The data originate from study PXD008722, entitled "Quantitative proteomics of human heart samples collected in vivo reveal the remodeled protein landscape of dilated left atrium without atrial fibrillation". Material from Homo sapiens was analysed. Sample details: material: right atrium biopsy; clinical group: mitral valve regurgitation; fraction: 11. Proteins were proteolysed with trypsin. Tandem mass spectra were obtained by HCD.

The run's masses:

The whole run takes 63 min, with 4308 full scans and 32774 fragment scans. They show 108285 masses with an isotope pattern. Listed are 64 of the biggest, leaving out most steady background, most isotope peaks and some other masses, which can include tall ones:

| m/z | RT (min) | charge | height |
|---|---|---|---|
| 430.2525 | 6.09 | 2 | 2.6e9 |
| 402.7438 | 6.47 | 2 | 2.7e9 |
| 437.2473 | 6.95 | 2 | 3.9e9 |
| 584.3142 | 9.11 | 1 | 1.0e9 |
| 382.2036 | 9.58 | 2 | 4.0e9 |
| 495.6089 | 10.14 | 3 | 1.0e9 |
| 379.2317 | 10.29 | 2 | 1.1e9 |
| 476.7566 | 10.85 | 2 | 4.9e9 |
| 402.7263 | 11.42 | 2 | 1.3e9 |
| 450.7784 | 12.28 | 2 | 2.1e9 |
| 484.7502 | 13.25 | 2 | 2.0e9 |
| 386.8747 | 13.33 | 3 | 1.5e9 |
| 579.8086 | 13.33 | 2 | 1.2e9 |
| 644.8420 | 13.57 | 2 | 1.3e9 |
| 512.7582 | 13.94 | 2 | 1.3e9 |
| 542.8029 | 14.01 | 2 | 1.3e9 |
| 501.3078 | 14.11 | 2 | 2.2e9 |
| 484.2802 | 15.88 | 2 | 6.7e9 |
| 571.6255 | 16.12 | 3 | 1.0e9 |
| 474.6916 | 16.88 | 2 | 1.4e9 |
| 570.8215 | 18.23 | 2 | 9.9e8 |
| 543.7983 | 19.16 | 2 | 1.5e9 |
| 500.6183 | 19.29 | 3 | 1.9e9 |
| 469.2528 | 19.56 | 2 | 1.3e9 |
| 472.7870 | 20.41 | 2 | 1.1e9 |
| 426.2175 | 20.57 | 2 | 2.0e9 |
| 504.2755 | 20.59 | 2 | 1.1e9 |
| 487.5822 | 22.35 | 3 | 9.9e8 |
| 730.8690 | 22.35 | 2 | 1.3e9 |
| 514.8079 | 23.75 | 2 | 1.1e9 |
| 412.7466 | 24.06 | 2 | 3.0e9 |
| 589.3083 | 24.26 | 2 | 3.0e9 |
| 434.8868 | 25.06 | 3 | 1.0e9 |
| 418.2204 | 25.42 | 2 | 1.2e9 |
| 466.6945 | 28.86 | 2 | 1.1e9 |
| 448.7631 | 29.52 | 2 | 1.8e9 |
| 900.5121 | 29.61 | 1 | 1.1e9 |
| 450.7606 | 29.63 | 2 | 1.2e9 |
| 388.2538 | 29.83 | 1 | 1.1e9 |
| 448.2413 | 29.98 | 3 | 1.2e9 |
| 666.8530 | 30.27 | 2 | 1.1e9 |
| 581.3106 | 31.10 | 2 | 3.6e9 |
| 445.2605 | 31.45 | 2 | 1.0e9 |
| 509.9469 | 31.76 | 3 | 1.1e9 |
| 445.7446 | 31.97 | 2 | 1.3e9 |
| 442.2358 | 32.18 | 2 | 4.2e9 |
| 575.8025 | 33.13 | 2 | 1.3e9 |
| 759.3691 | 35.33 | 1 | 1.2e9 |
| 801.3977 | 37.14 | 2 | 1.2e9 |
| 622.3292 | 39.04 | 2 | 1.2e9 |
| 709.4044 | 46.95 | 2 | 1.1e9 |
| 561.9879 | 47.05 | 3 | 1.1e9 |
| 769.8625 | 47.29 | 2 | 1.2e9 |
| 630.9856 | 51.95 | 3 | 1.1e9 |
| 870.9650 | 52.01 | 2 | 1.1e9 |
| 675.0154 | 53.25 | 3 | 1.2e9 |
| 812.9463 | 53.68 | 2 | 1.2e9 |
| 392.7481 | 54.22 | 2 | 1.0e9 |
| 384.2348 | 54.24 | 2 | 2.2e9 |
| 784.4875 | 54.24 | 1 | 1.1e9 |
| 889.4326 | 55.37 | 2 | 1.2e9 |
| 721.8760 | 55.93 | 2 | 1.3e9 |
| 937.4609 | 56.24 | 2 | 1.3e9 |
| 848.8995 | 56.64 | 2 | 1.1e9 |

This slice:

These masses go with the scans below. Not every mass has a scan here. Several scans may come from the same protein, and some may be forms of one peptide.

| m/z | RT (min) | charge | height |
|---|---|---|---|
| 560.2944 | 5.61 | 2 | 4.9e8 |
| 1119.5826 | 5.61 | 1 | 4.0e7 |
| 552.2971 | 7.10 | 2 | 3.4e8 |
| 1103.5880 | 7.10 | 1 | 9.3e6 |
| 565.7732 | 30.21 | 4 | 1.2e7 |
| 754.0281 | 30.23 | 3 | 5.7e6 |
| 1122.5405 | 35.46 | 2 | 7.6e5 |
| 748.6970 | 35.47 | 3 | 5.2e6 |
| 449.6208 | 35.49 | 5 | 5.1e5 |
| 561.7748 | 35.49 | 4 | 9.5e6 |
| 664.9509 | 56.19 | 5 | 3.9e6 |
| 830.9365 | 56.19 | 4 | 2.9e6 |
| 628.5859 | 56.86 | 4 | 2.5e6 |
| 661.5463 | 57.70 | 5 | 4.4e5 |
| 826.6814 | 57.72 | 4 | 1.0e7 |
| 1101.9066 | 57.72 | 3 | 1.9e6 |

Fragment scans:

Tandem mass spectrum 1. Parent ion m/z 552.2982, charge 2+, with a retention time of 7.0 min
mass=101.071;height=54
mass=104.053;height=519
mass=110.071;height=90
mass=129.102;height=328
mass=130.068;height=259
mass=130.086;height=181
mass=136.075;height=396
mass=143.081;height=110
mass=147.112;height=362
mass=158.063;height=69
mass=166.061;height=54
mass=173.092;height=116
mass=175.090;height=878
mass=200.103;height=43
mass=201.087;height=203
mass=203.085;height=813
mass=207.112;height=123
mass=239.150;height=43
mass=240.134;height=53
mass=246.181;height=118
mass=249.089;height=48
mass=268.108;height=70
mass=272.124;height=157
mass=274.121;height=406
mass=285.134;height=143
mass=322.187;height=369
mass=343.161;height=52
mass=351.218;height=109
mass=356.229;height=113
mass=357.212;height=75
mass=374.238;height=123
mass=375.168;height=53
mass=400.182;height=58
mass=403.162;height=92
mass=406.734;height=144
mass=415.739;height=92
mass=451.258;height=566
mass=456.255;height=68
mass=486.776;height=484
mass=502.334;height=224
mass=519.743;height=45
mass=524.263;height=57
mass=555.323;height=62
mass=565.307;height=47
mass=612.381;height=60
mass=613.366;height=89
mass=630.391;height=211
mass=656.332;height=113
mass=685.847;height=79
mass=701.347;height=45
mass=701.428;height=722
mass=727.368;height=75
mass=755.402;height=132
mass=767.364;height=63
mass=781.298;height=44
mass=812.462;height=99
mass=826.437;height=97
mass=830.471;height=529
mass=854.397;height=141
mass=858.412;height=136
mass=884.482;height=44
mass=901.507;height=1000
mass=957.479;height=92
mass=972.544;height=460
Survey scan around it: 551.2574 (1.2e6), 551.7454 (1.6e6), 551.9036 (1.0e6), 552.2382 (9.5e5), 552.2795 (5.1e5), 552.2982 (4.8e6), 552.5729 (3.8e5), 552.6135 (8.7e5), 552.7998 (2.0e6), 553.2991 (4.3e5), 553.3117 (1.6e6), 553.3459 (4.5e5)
Fragment annotation: 147.112 y1 +K, 246.181 y2 +V, 374.238 y3 +Q, 502.334 y4 +K, 630.391 y5 +Q, 701.428 y6 +A, 351.218 y6(2+), 830.471 y7 +E, 415.739 y7(2+), 901.507 y8 +A, 451.258 y8(2+), 972.544 y9 +A, 486.776 y9(2+), 203.085 b2 +MA, 274.121 b3 +A, 403.162 b4 +E, 858.412 b8, 957.479 b9 +V, 129.102 y1-H2O, 130.086 y1-NH3, 356.229 y3-H2O, 357.212 y3-NH3, 613.366 y5-NH3, 812.462 y7-H2O, 406.734 y7-H2O(2+), 884.482 y8-NH3, 175.090 a2, 375.168 a4, 143.081 AA internal, 173.092 AE-CO internal, 200.103 AQ internal, 201.087 AE internal, 272.124 AAE internal, 343.161 AAEA internal, 400.182 AEAQ internal, 456.255 AQKQ internal, 101.071 immonium Q, 104.053 immonium M
Candidates: {"MAAEAQKQVK": "almost certain"}
From: Myosin-6 (MYH6, P13533) (or a close relative)

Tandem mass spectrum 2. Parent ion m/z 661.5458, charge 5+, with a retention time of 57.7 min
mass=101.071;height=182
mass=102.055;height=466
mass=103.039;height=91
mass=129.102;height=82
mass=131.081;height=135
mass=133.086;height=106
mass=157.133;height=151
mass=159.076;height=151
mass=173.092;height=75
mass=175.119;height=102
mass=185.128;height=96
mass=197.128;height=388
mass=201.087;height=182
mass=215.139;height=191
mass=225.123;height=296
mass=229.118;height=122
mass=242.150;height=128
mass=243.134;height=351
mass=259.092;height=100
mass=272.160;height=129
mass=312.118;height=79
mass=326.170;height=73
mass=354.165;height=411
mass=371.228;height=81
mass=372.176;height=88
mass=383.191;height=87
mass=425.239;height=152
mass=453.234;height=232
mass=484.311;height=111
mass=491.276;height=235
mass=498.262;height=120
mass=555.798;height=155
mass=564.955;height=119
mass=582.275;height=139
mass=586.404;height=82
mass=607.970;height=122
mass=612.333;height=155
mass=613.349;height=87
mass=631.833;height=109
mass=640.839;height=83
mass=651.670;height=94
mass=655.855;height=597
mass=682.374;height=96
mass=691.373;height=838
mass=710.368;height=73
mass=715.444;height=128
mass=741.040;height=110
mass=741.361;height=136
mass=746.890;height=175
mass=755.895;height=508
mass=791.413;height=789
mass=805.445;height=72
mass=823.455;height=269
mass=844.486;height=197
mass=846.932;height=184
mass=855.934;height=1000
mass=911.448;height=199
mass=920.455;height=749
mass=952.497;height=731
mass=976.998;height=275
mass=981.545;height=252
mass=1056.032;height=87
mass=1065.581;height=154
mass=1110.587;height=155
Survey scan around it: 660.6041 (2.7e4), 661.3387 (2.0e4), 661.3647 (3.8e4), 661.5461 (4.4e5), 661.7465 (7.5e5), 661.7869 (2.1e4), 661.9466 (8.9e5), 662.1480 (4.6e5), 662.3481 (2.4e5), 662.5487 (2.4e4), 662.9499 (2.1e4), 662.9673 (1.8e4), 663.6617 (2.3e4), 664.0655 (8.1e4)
Fragment annotation: 175.119 y1 +R, 586.404 y5, 715.444 y6 +E, 844.486 y7 +E, 981.545 y8 +H, 491.276 y8(2+), 1110.587 y9 +E, 555.798 y9(2+), 655.855 y11(2+) +SL, 691.373 y12(2+) +A, 755.895 y13(2+) +E, 791.413 y14(2+) +A, 855.934 y15(2+) +E, 920.455 y16(2+) +E, 976.998 y17(2+) +L, 651.670 y17(3+), 1056.032 y19(2+) +SA, 225.123 b2 +[-17.0265]-QL, 354.165 b3 +E, 453.234 b4 +V, 582.275 b5 +E, 710.368 b6 +K, 823.455 b7 +L, 952.497 b8 +E, 1065.581 b9 +L, 640.839 b11(2+) +QS, 682.374 y12-H2O(2+), 746.890 y13-H2O(2+), 846.932 y15-H2O(2+), 911.448 y16-H2O(2+), 805.445 b7-H2O, 631.833 b11-H2O(2+), 197.128 a2, 326.170 a3, 425.239 a4, 131.081 SA-CO internal, 157.133 AL-CO internal, 159.076 SA internal, 173.092 EA-CO internal, 185.128 AL internal, 201.087 EA internal, 215.139 LE-CO internal, 229.118 EV internal, 242.150 LQ internal, 243.134 LE internal, 259.092 EE internal, 272.160 SAL internal, 371.228 EKL internal, 372.176 LEE internal, 484.311 KLEL internal, 101.071 immonium Q, 102.055 immonium E
Candidates: {"[-17.0265]-QLEVEKLELQSALEEAEASLEHEEGKILR": "almost certain"}
From: Myosin-6 (MYH6, P13533)

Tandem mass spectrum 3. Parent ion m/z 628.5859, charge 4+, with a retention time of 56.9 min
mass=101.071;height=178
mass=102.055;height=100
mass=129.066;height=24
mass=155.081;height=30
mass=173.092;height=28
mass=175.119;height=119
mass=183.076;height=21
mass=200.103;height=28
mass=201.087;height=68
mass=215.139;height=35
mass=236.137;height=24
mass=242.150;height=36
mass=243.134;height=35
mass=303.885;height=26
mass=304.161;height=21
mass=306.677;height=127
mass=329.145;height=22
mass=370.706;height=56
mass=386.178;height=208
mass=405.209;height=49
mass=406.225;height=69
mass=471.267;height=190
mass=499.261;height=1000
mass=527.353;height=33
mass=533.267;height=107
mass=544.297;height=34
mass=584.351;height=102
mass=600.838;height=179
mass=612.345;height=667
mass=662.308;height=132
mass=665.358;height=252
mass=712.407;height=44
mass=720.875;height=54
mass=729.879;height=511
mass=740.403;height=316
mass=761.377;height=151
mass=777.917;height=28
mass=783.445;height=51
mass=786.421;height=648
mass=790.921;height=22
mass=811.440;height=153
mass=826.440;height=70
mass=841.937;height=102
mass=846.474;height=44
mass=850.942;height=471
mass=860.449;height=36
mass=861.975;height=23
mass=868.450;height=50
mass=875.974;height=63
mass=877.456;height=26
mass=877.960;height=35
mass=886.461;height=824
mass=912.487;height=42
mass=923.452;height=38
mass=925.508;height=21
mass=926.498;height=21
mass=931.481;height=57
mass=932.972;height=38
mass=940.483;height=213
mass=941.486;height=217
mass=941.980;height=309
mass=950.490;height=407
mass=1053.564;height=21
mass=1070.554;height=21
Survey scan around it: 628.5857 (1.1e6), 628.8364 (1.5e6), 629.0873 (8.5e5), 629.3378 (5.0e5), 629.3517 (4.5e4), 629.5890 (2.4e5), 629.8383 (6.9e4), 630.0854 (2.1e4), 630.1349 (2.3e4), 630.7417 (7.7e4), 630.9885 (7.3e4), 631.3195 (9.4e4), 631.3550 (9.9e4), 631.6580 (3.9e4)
Fragment annotation: 175.119 y1 +R, 304.161 y2 +E, 405.209 y3 +T, 533.267 y4 +Q, 662.308 y5 +E, 761.377 y6 +V, 860.449 y7 +V, 931.481 y8 +A, 544.297 y9(2+) +R, 600.838 y10(2+) +L, 665.358 y11(2+) +E, 729.879 y12(2+) +E, 786.421 y13(2+) +L, 850.942 y14(2+) +E, 886.461 y15(2+) +A, 950.490 y16(2+) +Q, 386.178 b3 +RNN[+0.9840], 499.261 b4 +L, 612.345 b5 +L, 306.677 b5(2+), 740.403 b6 +Q, 370.706 b6(2+), 811.440 b7 +A, 406.225 b7(2+), 940.483 b8 +E, 1053.564 b9 +L, 790.921 b13(2+), 826.440 b14(2+) +A, 875.974 b15(2+) +V, 925.508 b16(2+) +V, 1070.554 y9-NH3, 720.875 y12-H2O(2+), 841.937 y14-H2O(2+), 877.456 y15-H2O(2+), 941.486 y16-H2O(2+), 941.980 y16-NH3(2+), 923.452 b8-NH3, 471.267 a4, 584.351 a5, 712.407 a6, 783.445 a7, 912.487 a8, 173.092 AE-CO internal, 183.076 AE-H2O internal, 200.103 QA internal, 201.087 AE internal, 215.139 EL-CO internal, 242.150 LQ internal, 243.134 EL internal, 329.145 QAE internal, 101.071 immonium Q, 102.055 immonium E, 877.960 y15-H2O(2+) iso1
Candidates: {"RNN[+0.9840]LLQAELEELRAVVEQTER": "about even", "RN[+0.9840]NLLQAELEELRAVVEQTER": "about even"}
From: Myosin-6 (MYH6, P13533) (or a close relative)

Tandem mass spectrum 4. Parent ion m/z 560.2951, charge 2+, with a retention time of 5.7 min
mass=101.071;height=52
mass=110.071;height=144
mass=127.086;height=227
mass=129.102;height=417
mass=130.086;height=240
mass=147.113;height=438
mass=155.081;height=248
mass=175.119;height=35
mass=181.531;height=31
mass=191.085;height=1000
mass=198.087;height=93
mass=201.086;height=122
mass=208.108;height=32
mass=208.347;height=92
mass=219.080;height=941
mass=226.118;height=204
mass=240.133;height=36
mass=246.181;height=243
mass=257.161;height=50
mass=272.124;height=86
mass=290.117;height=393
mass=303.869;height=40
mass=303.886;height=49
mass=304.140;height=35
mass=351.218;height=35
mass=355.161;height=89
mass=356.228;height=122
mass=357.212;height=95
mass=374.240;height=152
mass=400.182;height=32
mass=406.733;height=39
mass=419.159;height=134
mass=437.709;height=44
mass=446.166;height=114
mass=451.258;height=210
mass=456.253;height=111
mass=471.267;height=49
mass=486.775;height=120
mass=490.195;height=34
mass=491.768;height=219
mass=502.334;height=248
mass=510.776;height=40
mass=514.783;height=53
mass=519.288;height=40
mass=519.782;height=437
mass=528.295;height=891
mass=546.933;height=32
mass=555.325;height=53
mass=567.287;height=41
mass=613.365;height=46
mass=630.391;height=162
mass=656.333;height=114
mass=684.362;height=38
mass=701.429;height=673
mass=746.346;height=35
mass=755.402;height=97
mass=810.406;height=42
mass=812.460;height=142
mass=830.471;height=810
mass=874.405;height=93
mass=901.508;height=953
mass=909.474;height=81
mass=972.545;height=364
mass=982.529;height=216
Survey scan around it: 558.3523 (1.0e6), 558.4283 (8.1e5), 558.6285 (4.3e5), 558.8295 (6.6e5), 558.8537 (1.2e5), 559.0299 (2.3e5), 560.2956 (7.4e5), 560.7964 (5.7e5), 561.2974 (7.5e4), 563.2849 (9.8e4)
Relative to scan 1, the neutral mass is about 15.99 Da heavier. Shared peaks include scan 1's y5, y6, y6(2+), y7, y8, y8(2+), y9 and y9(2+). Shifted by that mass: scan 1's b2 to 219.080, b3 to 290.117, b4 to 419.159, b8 to 874.405.
Fragment annotation: 147.113 y1 +K, 246.181 y2 +V, 374.240 y3 +Q, 502.334 y4 +K, 630.391 y5 +Q, 701.429 y6 +A, 351.218 y6(2+), 830.471 y7 +E, 901.508 y8 +A, 451.258 y8(2+), 972.545 y9 +A, 486.775 y9(2+), 219.080 b2 +M[+15.9949]A, 290.117 b3 +A, 419.159 b4 +E, 490.195 b5 +A, 746.346 b7 +QK, 874.405 b8 +Q, 437.709 b8(2+), 129.102 y1-H2O, 130.086 y1-NH3, 356.228 y3-H2O, 357.212 y3-NH3, 613.365 y5-NH3, 812.460 y7-H2O, 406.733 y7-H2O(2+), 155.081 b2-CH4SO, 226.118 b3-CH4SO, 355.161 b4-CH4SO, 810.406 b8-CH4SO, 909.474 b9-CH4SO, 191.085 a2, 528.295 parent-CH4SO(2+), 201.086 AE internal, 257.161 QK internal, 272.124 AAE internal, 400.182 AEAQ internal, 456.253 AQKQ internal, 101.071 immonium Q
Candidates: {"M[+15.9949]AAEAQKQVK": "almost certain"}
From: Myosin-6 (MYH6, P13533) (or a close relative)

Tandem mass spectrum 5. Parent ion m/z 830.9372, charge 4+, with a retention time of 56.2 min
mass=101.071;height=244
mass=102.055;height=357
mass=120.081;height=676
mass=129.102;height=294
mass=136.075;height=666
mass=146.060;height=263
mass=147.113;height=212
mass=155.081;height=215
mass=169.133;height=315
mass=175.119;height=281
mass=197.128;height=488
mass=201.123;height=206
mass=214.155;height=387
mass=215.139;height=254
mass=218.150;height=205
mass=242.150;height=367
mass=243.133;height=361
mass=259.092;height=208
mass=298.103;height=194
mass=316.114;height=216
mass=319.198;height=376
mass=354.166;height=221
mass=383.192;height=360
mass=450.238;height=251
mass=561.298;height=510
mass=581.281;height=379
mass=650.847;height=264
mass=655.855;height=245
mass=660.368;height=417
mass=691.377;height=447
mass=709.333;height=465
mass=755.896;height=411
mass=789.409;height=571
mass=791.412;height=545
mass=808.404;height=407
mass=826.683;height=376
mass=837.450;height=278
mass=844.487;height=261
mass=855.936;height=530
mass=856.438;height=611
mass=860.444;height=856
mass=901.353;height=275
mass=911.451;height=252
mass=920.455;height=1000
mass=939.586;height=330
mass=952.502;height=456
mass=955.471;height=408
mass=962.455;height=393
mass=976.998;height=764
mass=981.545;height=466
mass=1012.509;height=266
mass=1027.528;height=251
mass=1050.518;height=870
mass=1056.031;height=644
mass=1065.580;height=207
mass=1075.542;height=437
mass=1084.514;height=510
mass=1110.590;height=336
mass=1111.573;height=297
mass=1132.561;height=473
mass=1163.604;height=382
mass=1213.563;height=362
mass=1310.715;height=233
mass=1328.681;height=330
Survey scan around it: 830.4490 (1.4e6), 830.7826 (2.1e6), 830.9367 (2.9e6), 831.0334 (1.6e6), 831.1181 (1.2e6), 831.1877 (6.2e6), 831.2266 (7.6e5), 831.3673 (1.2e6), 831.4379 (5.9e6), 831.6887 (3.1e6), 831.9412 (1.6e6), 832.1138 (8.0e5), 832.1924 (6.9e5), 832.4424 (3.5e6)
Relative to scan 2, this peptide measures about 17.03 Da heavier. The peaks in common include that scan's y11(2+), y12(2+), y13(2+), y14(2+), y15(2+), y16(2+), y17(2+) and y19(2+). Shifted by that mass: scan 2's b2 to 242.150.
Fragment annotation: 175.119 y1 +R, 844.487 y7, 981.545 y8 +H, 1110.590 y9 +E, 1310.715 y11 +SL, 655.855 y11(2+), 691.377 y12(2+) +A, 755.896 y13(2+) +E, 791.412 y14(2+) +A, 855.936 y15(2+) +E, 920.455 y16(2+) +E, 976.998 y17(2+) +L, 1012.509 y18(2+) +A, 1056.031 y19(2+) +S, 242.150 b2 +QL, 911.451 y16-H2O(2+), 354.166 b3-NH3, 952.502 b8-NH3, 1065.580 b9-NH3, 101.071 a1, 214.155 a2, 826.683 parent-NH3(4+), 298.103 EEG-H2O internal, 316.114 EEG internal, 102.055 immonium E, 856.438 y15(2+) iso1
Candidates: {"QLEVEKLELQSALEEAEASLEHEEGKILR": "almost certain"}
From: Myosin-6 (MYH6, P13533)
Looks chimeric with: GPEEEHLGILGPVIWAEVGDTIR (3+), giving 155.081 b2, 561.298 y5, 660.368 y6, 789.409 y7, 860.444 y8, 962.455 b9, 1075.542 b10, 1132.561 b11, 1328.681 b13

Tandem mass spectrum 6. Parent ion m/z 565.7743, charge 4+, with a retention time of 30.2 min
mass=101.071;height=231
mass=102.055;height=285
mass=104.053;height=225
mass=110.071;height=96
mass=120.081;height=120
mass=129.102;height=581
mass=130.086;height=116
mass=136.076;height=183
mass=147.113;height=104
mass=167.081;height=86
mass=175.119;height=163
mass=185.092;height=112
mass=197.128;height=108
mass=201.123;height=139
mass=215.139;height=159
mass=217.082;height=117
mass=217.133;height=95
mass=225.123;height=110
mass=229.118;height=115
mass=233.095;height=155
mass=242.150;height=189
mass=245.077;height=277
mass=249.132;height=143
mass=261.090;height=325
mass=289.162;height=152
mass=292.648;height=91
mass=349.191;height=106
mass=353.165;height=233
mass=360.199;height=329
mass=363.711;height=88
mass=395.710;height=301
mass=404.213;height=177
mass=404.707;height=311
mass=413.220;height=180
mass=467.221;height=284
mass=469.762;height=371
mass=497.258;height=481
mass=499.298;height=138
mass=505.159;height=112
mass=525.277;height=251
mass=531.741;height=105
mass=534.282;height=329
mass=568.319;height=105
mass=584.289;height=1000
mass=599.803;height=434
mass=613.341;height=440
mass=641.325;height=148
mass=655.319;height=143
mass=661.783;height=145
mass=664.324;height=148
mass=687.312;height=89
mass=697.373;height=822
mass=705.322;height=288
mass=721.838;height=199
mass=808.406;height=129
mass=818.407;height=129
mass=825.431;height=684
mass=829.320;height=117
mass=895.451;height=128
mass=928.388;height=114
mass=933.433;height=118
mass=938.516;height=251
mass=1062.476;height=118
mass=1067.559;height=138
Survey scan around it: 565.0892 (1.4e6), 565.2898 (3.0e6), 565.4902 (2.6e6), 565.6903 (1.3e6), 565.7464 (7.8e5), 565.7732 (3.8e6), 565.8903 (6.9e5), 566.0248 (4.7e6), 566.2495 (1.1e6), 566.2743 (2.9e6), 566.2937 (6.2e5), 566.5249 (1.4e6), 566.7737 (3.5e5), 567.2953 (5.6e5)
Fragment annotation: 175.119 y1 +R, 289.162 y2 +N, 360.199 y3 +A, 497.258 y4 +H, 249.132 y4(2+), 584.289 y5 +S, 292.648 y5(2+), 697.373 y6 +L, 349.191 y6(2+), 825.431 y7 +Q, 413.220 y7(2+), 938.516 y8 +I, 469.762 y8(2+), 1067.559 y9 +E, 534.282 y9(2+), 599.803 y10(2+) +M, 664.324 y11(2+) +E, 721.838 y12(2+) +N[+0.9840], 129.102 b2(2+) +KK, 705.322 b6, 353.165 b6(2+), 818.407 b7 +L, 933.433 b8 +N[+0.9840], 467.221 b8(2+), 1062.476 b9 +E, 531.741 b9(2+), 661.783 b11(2+) +ME, 808.406 y7-NH3, 404.213 y7-H2O(2+), 404.707 y7-NH3(2+), 525.277 y9-H2O(2+), 655.319 y11-H2O(2+), 641.325 b6-CH4SO, 687.312 b6-H2O, 201.123 LS internal, 217.082 N[+0.9840]E-CO internal, 229.118 DL internal, 233.095 EM-CO internal, 242.150 IQ internal, 245.077 N[+0.9840]E internal, 261.090 EM internal, 505.159 N[+0.9840]EME internal, 101.071 immonium Q, 102.055 immonium E, 104.053 immonium M, 110.071 immonium H
Candidates: {"KKM[+15.9949]EGDLN[+0.9840]EMEIQLSHANR": "almost certain"}
From: Myosin-6 (MYH6, P13533) (or a close relative)

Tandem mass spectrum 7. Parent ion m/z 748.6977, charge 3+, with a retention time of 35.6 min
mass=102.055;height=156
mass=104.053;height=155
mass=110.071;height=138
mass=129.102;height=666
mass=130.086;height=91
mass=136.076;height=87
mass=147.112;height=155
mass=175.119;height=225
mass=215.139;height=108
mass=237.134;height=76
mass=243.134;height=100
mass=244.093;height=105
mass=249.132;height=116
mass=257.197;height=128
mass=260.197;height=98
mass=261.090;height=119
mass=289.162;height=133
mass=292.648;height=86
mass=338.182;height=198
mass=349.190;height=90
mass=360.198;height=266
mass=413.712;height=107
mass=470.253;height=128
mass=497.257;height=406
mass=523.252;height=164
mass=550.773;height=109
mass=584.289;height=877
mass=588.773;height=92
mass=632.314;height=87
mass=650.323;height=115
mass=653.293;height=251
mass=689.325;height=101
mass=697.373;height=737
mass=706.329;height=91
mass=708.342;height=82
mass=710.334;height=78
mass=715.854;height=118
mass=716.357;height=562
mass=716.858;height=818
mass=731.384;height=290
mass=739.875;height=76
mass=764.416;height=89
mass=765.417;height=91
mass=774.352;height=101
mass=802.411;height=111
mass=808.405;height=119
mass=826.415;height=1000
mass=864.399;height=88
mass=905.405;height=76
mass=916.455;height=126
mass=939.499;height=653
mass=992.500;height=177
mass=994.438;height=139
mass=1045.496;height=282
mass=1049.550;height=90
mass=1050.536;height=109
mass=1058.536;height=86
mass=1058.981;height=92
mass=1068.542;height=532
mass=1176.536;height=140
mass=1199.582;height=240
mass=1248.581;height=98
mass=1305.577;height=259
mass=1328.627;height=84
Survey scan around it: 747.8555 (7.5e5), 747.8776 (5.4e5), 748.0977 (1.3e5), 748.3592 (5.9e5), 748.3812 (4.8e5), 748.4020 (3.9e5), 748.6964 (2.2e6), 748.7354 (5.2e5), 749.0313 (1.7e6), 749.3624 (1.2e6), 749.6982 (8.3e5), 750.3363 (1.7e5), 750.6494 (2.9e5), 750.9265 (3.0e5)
Against scan 6, this peptide measures about 16.00 Da lighter. The peaks in common include scan 6's y2, y3, y4, y4(2+), y5, y5(2+), y6 and y6(2+). Moved by the same mass: scan 6's b6 to 689.325, b7 to 802.411.
Fragment annotation: 175.119 y1 +R, 289.162 y2 +N, 360.198 y3 +A, 497.257 y4 +H, 249.132 y4(2+), 584.289 y5 +S, 292.648 y5(2+), 697.373 y6 +L, 349.190 y6(2+), 826.415 y7 +Q[+0.9840], 413.712 y7(2+), 939.499 y8 +I, 470.253 y8(2+), 1068.542 y9 +E, 1199.582 y10 +M, 1328.627 y11 +E, 864.399 y15(2+), 994.438 y17(2+) +ME, 257.197 b2 +KK, 129.102 b2(2+), 689.325 b6, 802.411 b7 +L, 916.455 b8 +N, 1045.496 b9 +E, 523.252 b9(2+), 1176.536 b10 +M, 588.773 b10(2+), 1305.577 b11 +E, 653.293 b11(2+), 774.352 b13(2+) +IQ[+0.9840], 808.405 y7-H2O, 1050.536 y9-H2O, 215.139 EI-CO internal, 243.134 EI internal, 244.093 NE internal, 261.090 ME internal, 338.182 LSH internal, 102.055 immonium E, 104.053 immonium M, 110.071 immonium H
Candidates: {"KKMEGDLNEMEIQ[+0.9840]LSHANR": "almost certain"}
From: Myosin-6 (MYH6, P13533) (or a close relative)

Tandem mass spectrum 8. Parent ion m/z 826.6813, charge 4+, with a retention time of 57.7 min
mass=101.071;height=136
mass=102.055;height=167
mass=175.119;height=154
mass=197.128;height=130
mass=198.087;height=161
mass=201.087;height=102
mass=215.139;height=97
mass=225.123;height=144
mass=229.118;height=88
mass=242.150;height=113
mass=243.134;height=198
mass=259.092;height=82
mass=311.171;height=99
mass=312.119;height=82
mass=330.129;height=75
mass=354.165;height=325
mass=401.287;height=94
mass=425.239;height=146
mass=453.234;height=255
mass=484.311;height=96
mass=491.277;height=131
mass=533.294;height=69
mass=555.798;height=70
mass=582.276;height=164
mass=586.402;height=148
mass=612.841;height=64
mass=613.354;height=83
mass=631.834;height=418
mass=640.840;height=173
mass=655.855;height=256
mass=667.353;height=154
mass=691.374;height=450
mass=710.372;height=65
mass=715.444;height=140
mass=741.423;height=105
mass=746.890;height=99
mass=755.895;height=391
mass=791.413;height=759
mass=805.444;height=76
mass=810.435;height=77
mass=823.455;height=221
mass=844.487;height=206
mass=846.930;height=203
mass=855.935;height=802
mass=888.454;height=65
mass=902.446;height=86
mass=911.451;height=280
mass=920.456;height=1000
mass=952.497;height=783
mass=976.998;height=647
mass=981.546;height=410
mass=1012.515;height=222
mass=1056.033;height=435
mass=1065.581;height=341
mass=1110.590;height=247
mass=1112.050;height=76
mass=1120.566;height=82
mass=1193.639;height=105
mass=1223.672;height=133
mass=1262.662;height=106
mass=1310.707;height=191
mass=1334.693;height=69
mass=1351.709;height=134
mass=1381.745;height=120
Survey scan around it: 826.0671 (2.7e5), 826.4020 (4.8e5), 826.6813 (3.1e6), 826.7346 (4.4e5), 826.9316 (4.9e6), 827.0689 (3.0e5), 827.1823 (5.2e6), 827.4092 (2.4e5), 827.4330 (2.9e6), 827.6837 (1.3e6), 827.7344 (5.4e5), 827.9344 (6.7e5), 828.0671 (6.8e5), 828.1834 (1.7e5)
The same neutral mass as scan 2, in a different charge state and at about the same time. Recurring here: that scan's y11(2+), y12(2+), y13(2+), y14(2+), y15(2+), y16(2+), y17(2+) and y19(2+).
Fragment annotation: 175.119 y1 +R, 401.287 y3 +IL, 586.402 y5 +GK, 715.444 y6 +E, 844.487 y7 +E, 981.546 y8 +H, 491.277 y8(2+), 1110.590 y9 +E, 555.798 y9(2+), 1223.672 y10 +L, 1310.707 y11 +S, 655.855 y11(2+), 1381.745 y12 +A, 691.374 y12(2+), 755.895 y13(2+) +E, 791.413 y14(2+) +A, 855.935 y15(2+) +E, 920.456 y16(2+) +E, 976.998 y17(2+) +L, 1012.515 y18(2+) +A, 1056.033 y19(2+) +S, 225.123 b2 +[-17.0265]-QL, 354.165 b3 +E, 453.234 b4 +V, 582.276 b5 +E, 710.372 b6 +K, 823.455 b7 +L, 952.497 b8 +E, 1065.581 b9 +L, 533.294 b9(2+), 1193.639 b10 +Q, 640.840 b11(2+) +S, 1351.709 b12 +A, 746.890 y13-H2O(2+), 846.930 y15-H2O(2+), 911.451 y16-H2O(2+), 805.444 b7-H2O, 1262.662 b11-H2O, 631.834 b11-H2O(2+), 1334.693 b12-NH3, 667.353 b12-H2O(2+), 888.454 b16-H2O(2+), 197.128 a2, 425.239 a4, 201.087 EA internal, 215.139 LE-CO internal, 229.118 EV internal, 242.150 LQ internal, 243.134 LE internal, 259.092 EE internal, 312.119 EEA-H2O internal, 330.129 EEA internal, 484.311 KLEL internal, 101.071 immonium Q, 102.055 immonium E
Candidates: {"[-17.0265]-QLEVEKLELQSALEEAEASLEHEEGKILR": "almost certain"}
From: Myosin-6 (MYH6, P13533)

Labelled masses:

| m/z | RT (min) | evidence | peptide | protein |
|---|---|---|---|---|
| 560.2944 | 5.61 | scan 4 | M[+15.9949]AAEAQKQVK | MYH6 (or a close relative) |
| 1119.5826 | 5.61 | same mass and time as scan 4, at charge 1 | M[+15.9949]AAEAQKQVK | MYH6 (or a close relative) |
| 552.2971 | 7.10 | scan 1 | MAAEAQKQVK | MYH6 (or a close relative) |
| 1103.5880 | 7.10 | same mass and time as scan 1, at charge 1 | MAAEAQKQVK | MYH6 (or a close relative) |
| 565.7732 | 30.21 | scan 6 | KKM[+15.9949]EGDLN[+0.9840]EMEIQLSHANR | MYH6 (or a close relative) |
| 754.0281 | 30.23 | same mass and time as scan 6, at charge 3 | KKM[+15.9949]EGDLN[+0.9840]EMEIQLSHANR | MYH6 (or a close relative) |
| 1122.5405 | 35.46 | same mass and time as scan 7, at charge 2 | KKMEGDLNEMEIQ[+0.9840]LSHANR | MYH6 (or a close relative) |
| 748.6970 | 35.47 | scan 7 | KKMEGDLNEMEIQ[+0.9840]LSHANR | MYH6 (or a close relative) |
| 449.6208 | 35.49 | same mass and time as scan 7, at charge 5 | KKMEGDLNEMEIQ[+0.9840]LSHANR | MYH6 (or a close relative) |
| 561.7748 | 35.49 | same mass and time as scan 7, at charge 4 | KKMEGDLNEMEIQ[+0.9840]LSHANR | MYH6 (or a close relative) |
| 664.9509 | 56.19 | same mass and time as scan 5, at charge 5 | QLEVEKLELQSALEEAEASLEHEEGKILR | MYH6 |
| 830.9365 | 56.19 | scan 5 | QLEVEKLELQSALEEAEASLEHEEGKILR | MYH6 |
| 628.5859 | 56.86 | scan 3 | RNN[+0.9840]LLQAELEELRAVVEQTER (site uncertain) | MYH6 (or a close relative) |
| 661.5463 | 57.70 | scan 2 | [-17.0265]-QLEVEKLELQSALEEAEASLEHEEGKILR | MYH6 |
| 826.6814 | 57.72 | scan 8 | [-17.0265]-QLEVEKLELQSALEEAEASLEHEEGKILR | MYH6 |
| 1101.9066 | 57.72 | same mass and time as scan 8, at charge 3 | [-17.0265]-QLEVEKLELQSALEEAEASLEHEEGKILR | MYH6 |

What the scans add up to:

- Scans 1, 2, 3, 4, 5, 6, 7 and 8: 4 peptides of Myosin-6 (MYH6, P13533). These scans cover residues 1534-1562, 1618-1646 and 1679-1699 of its 1939 residues. 3 of the peptides could also come from a close relative.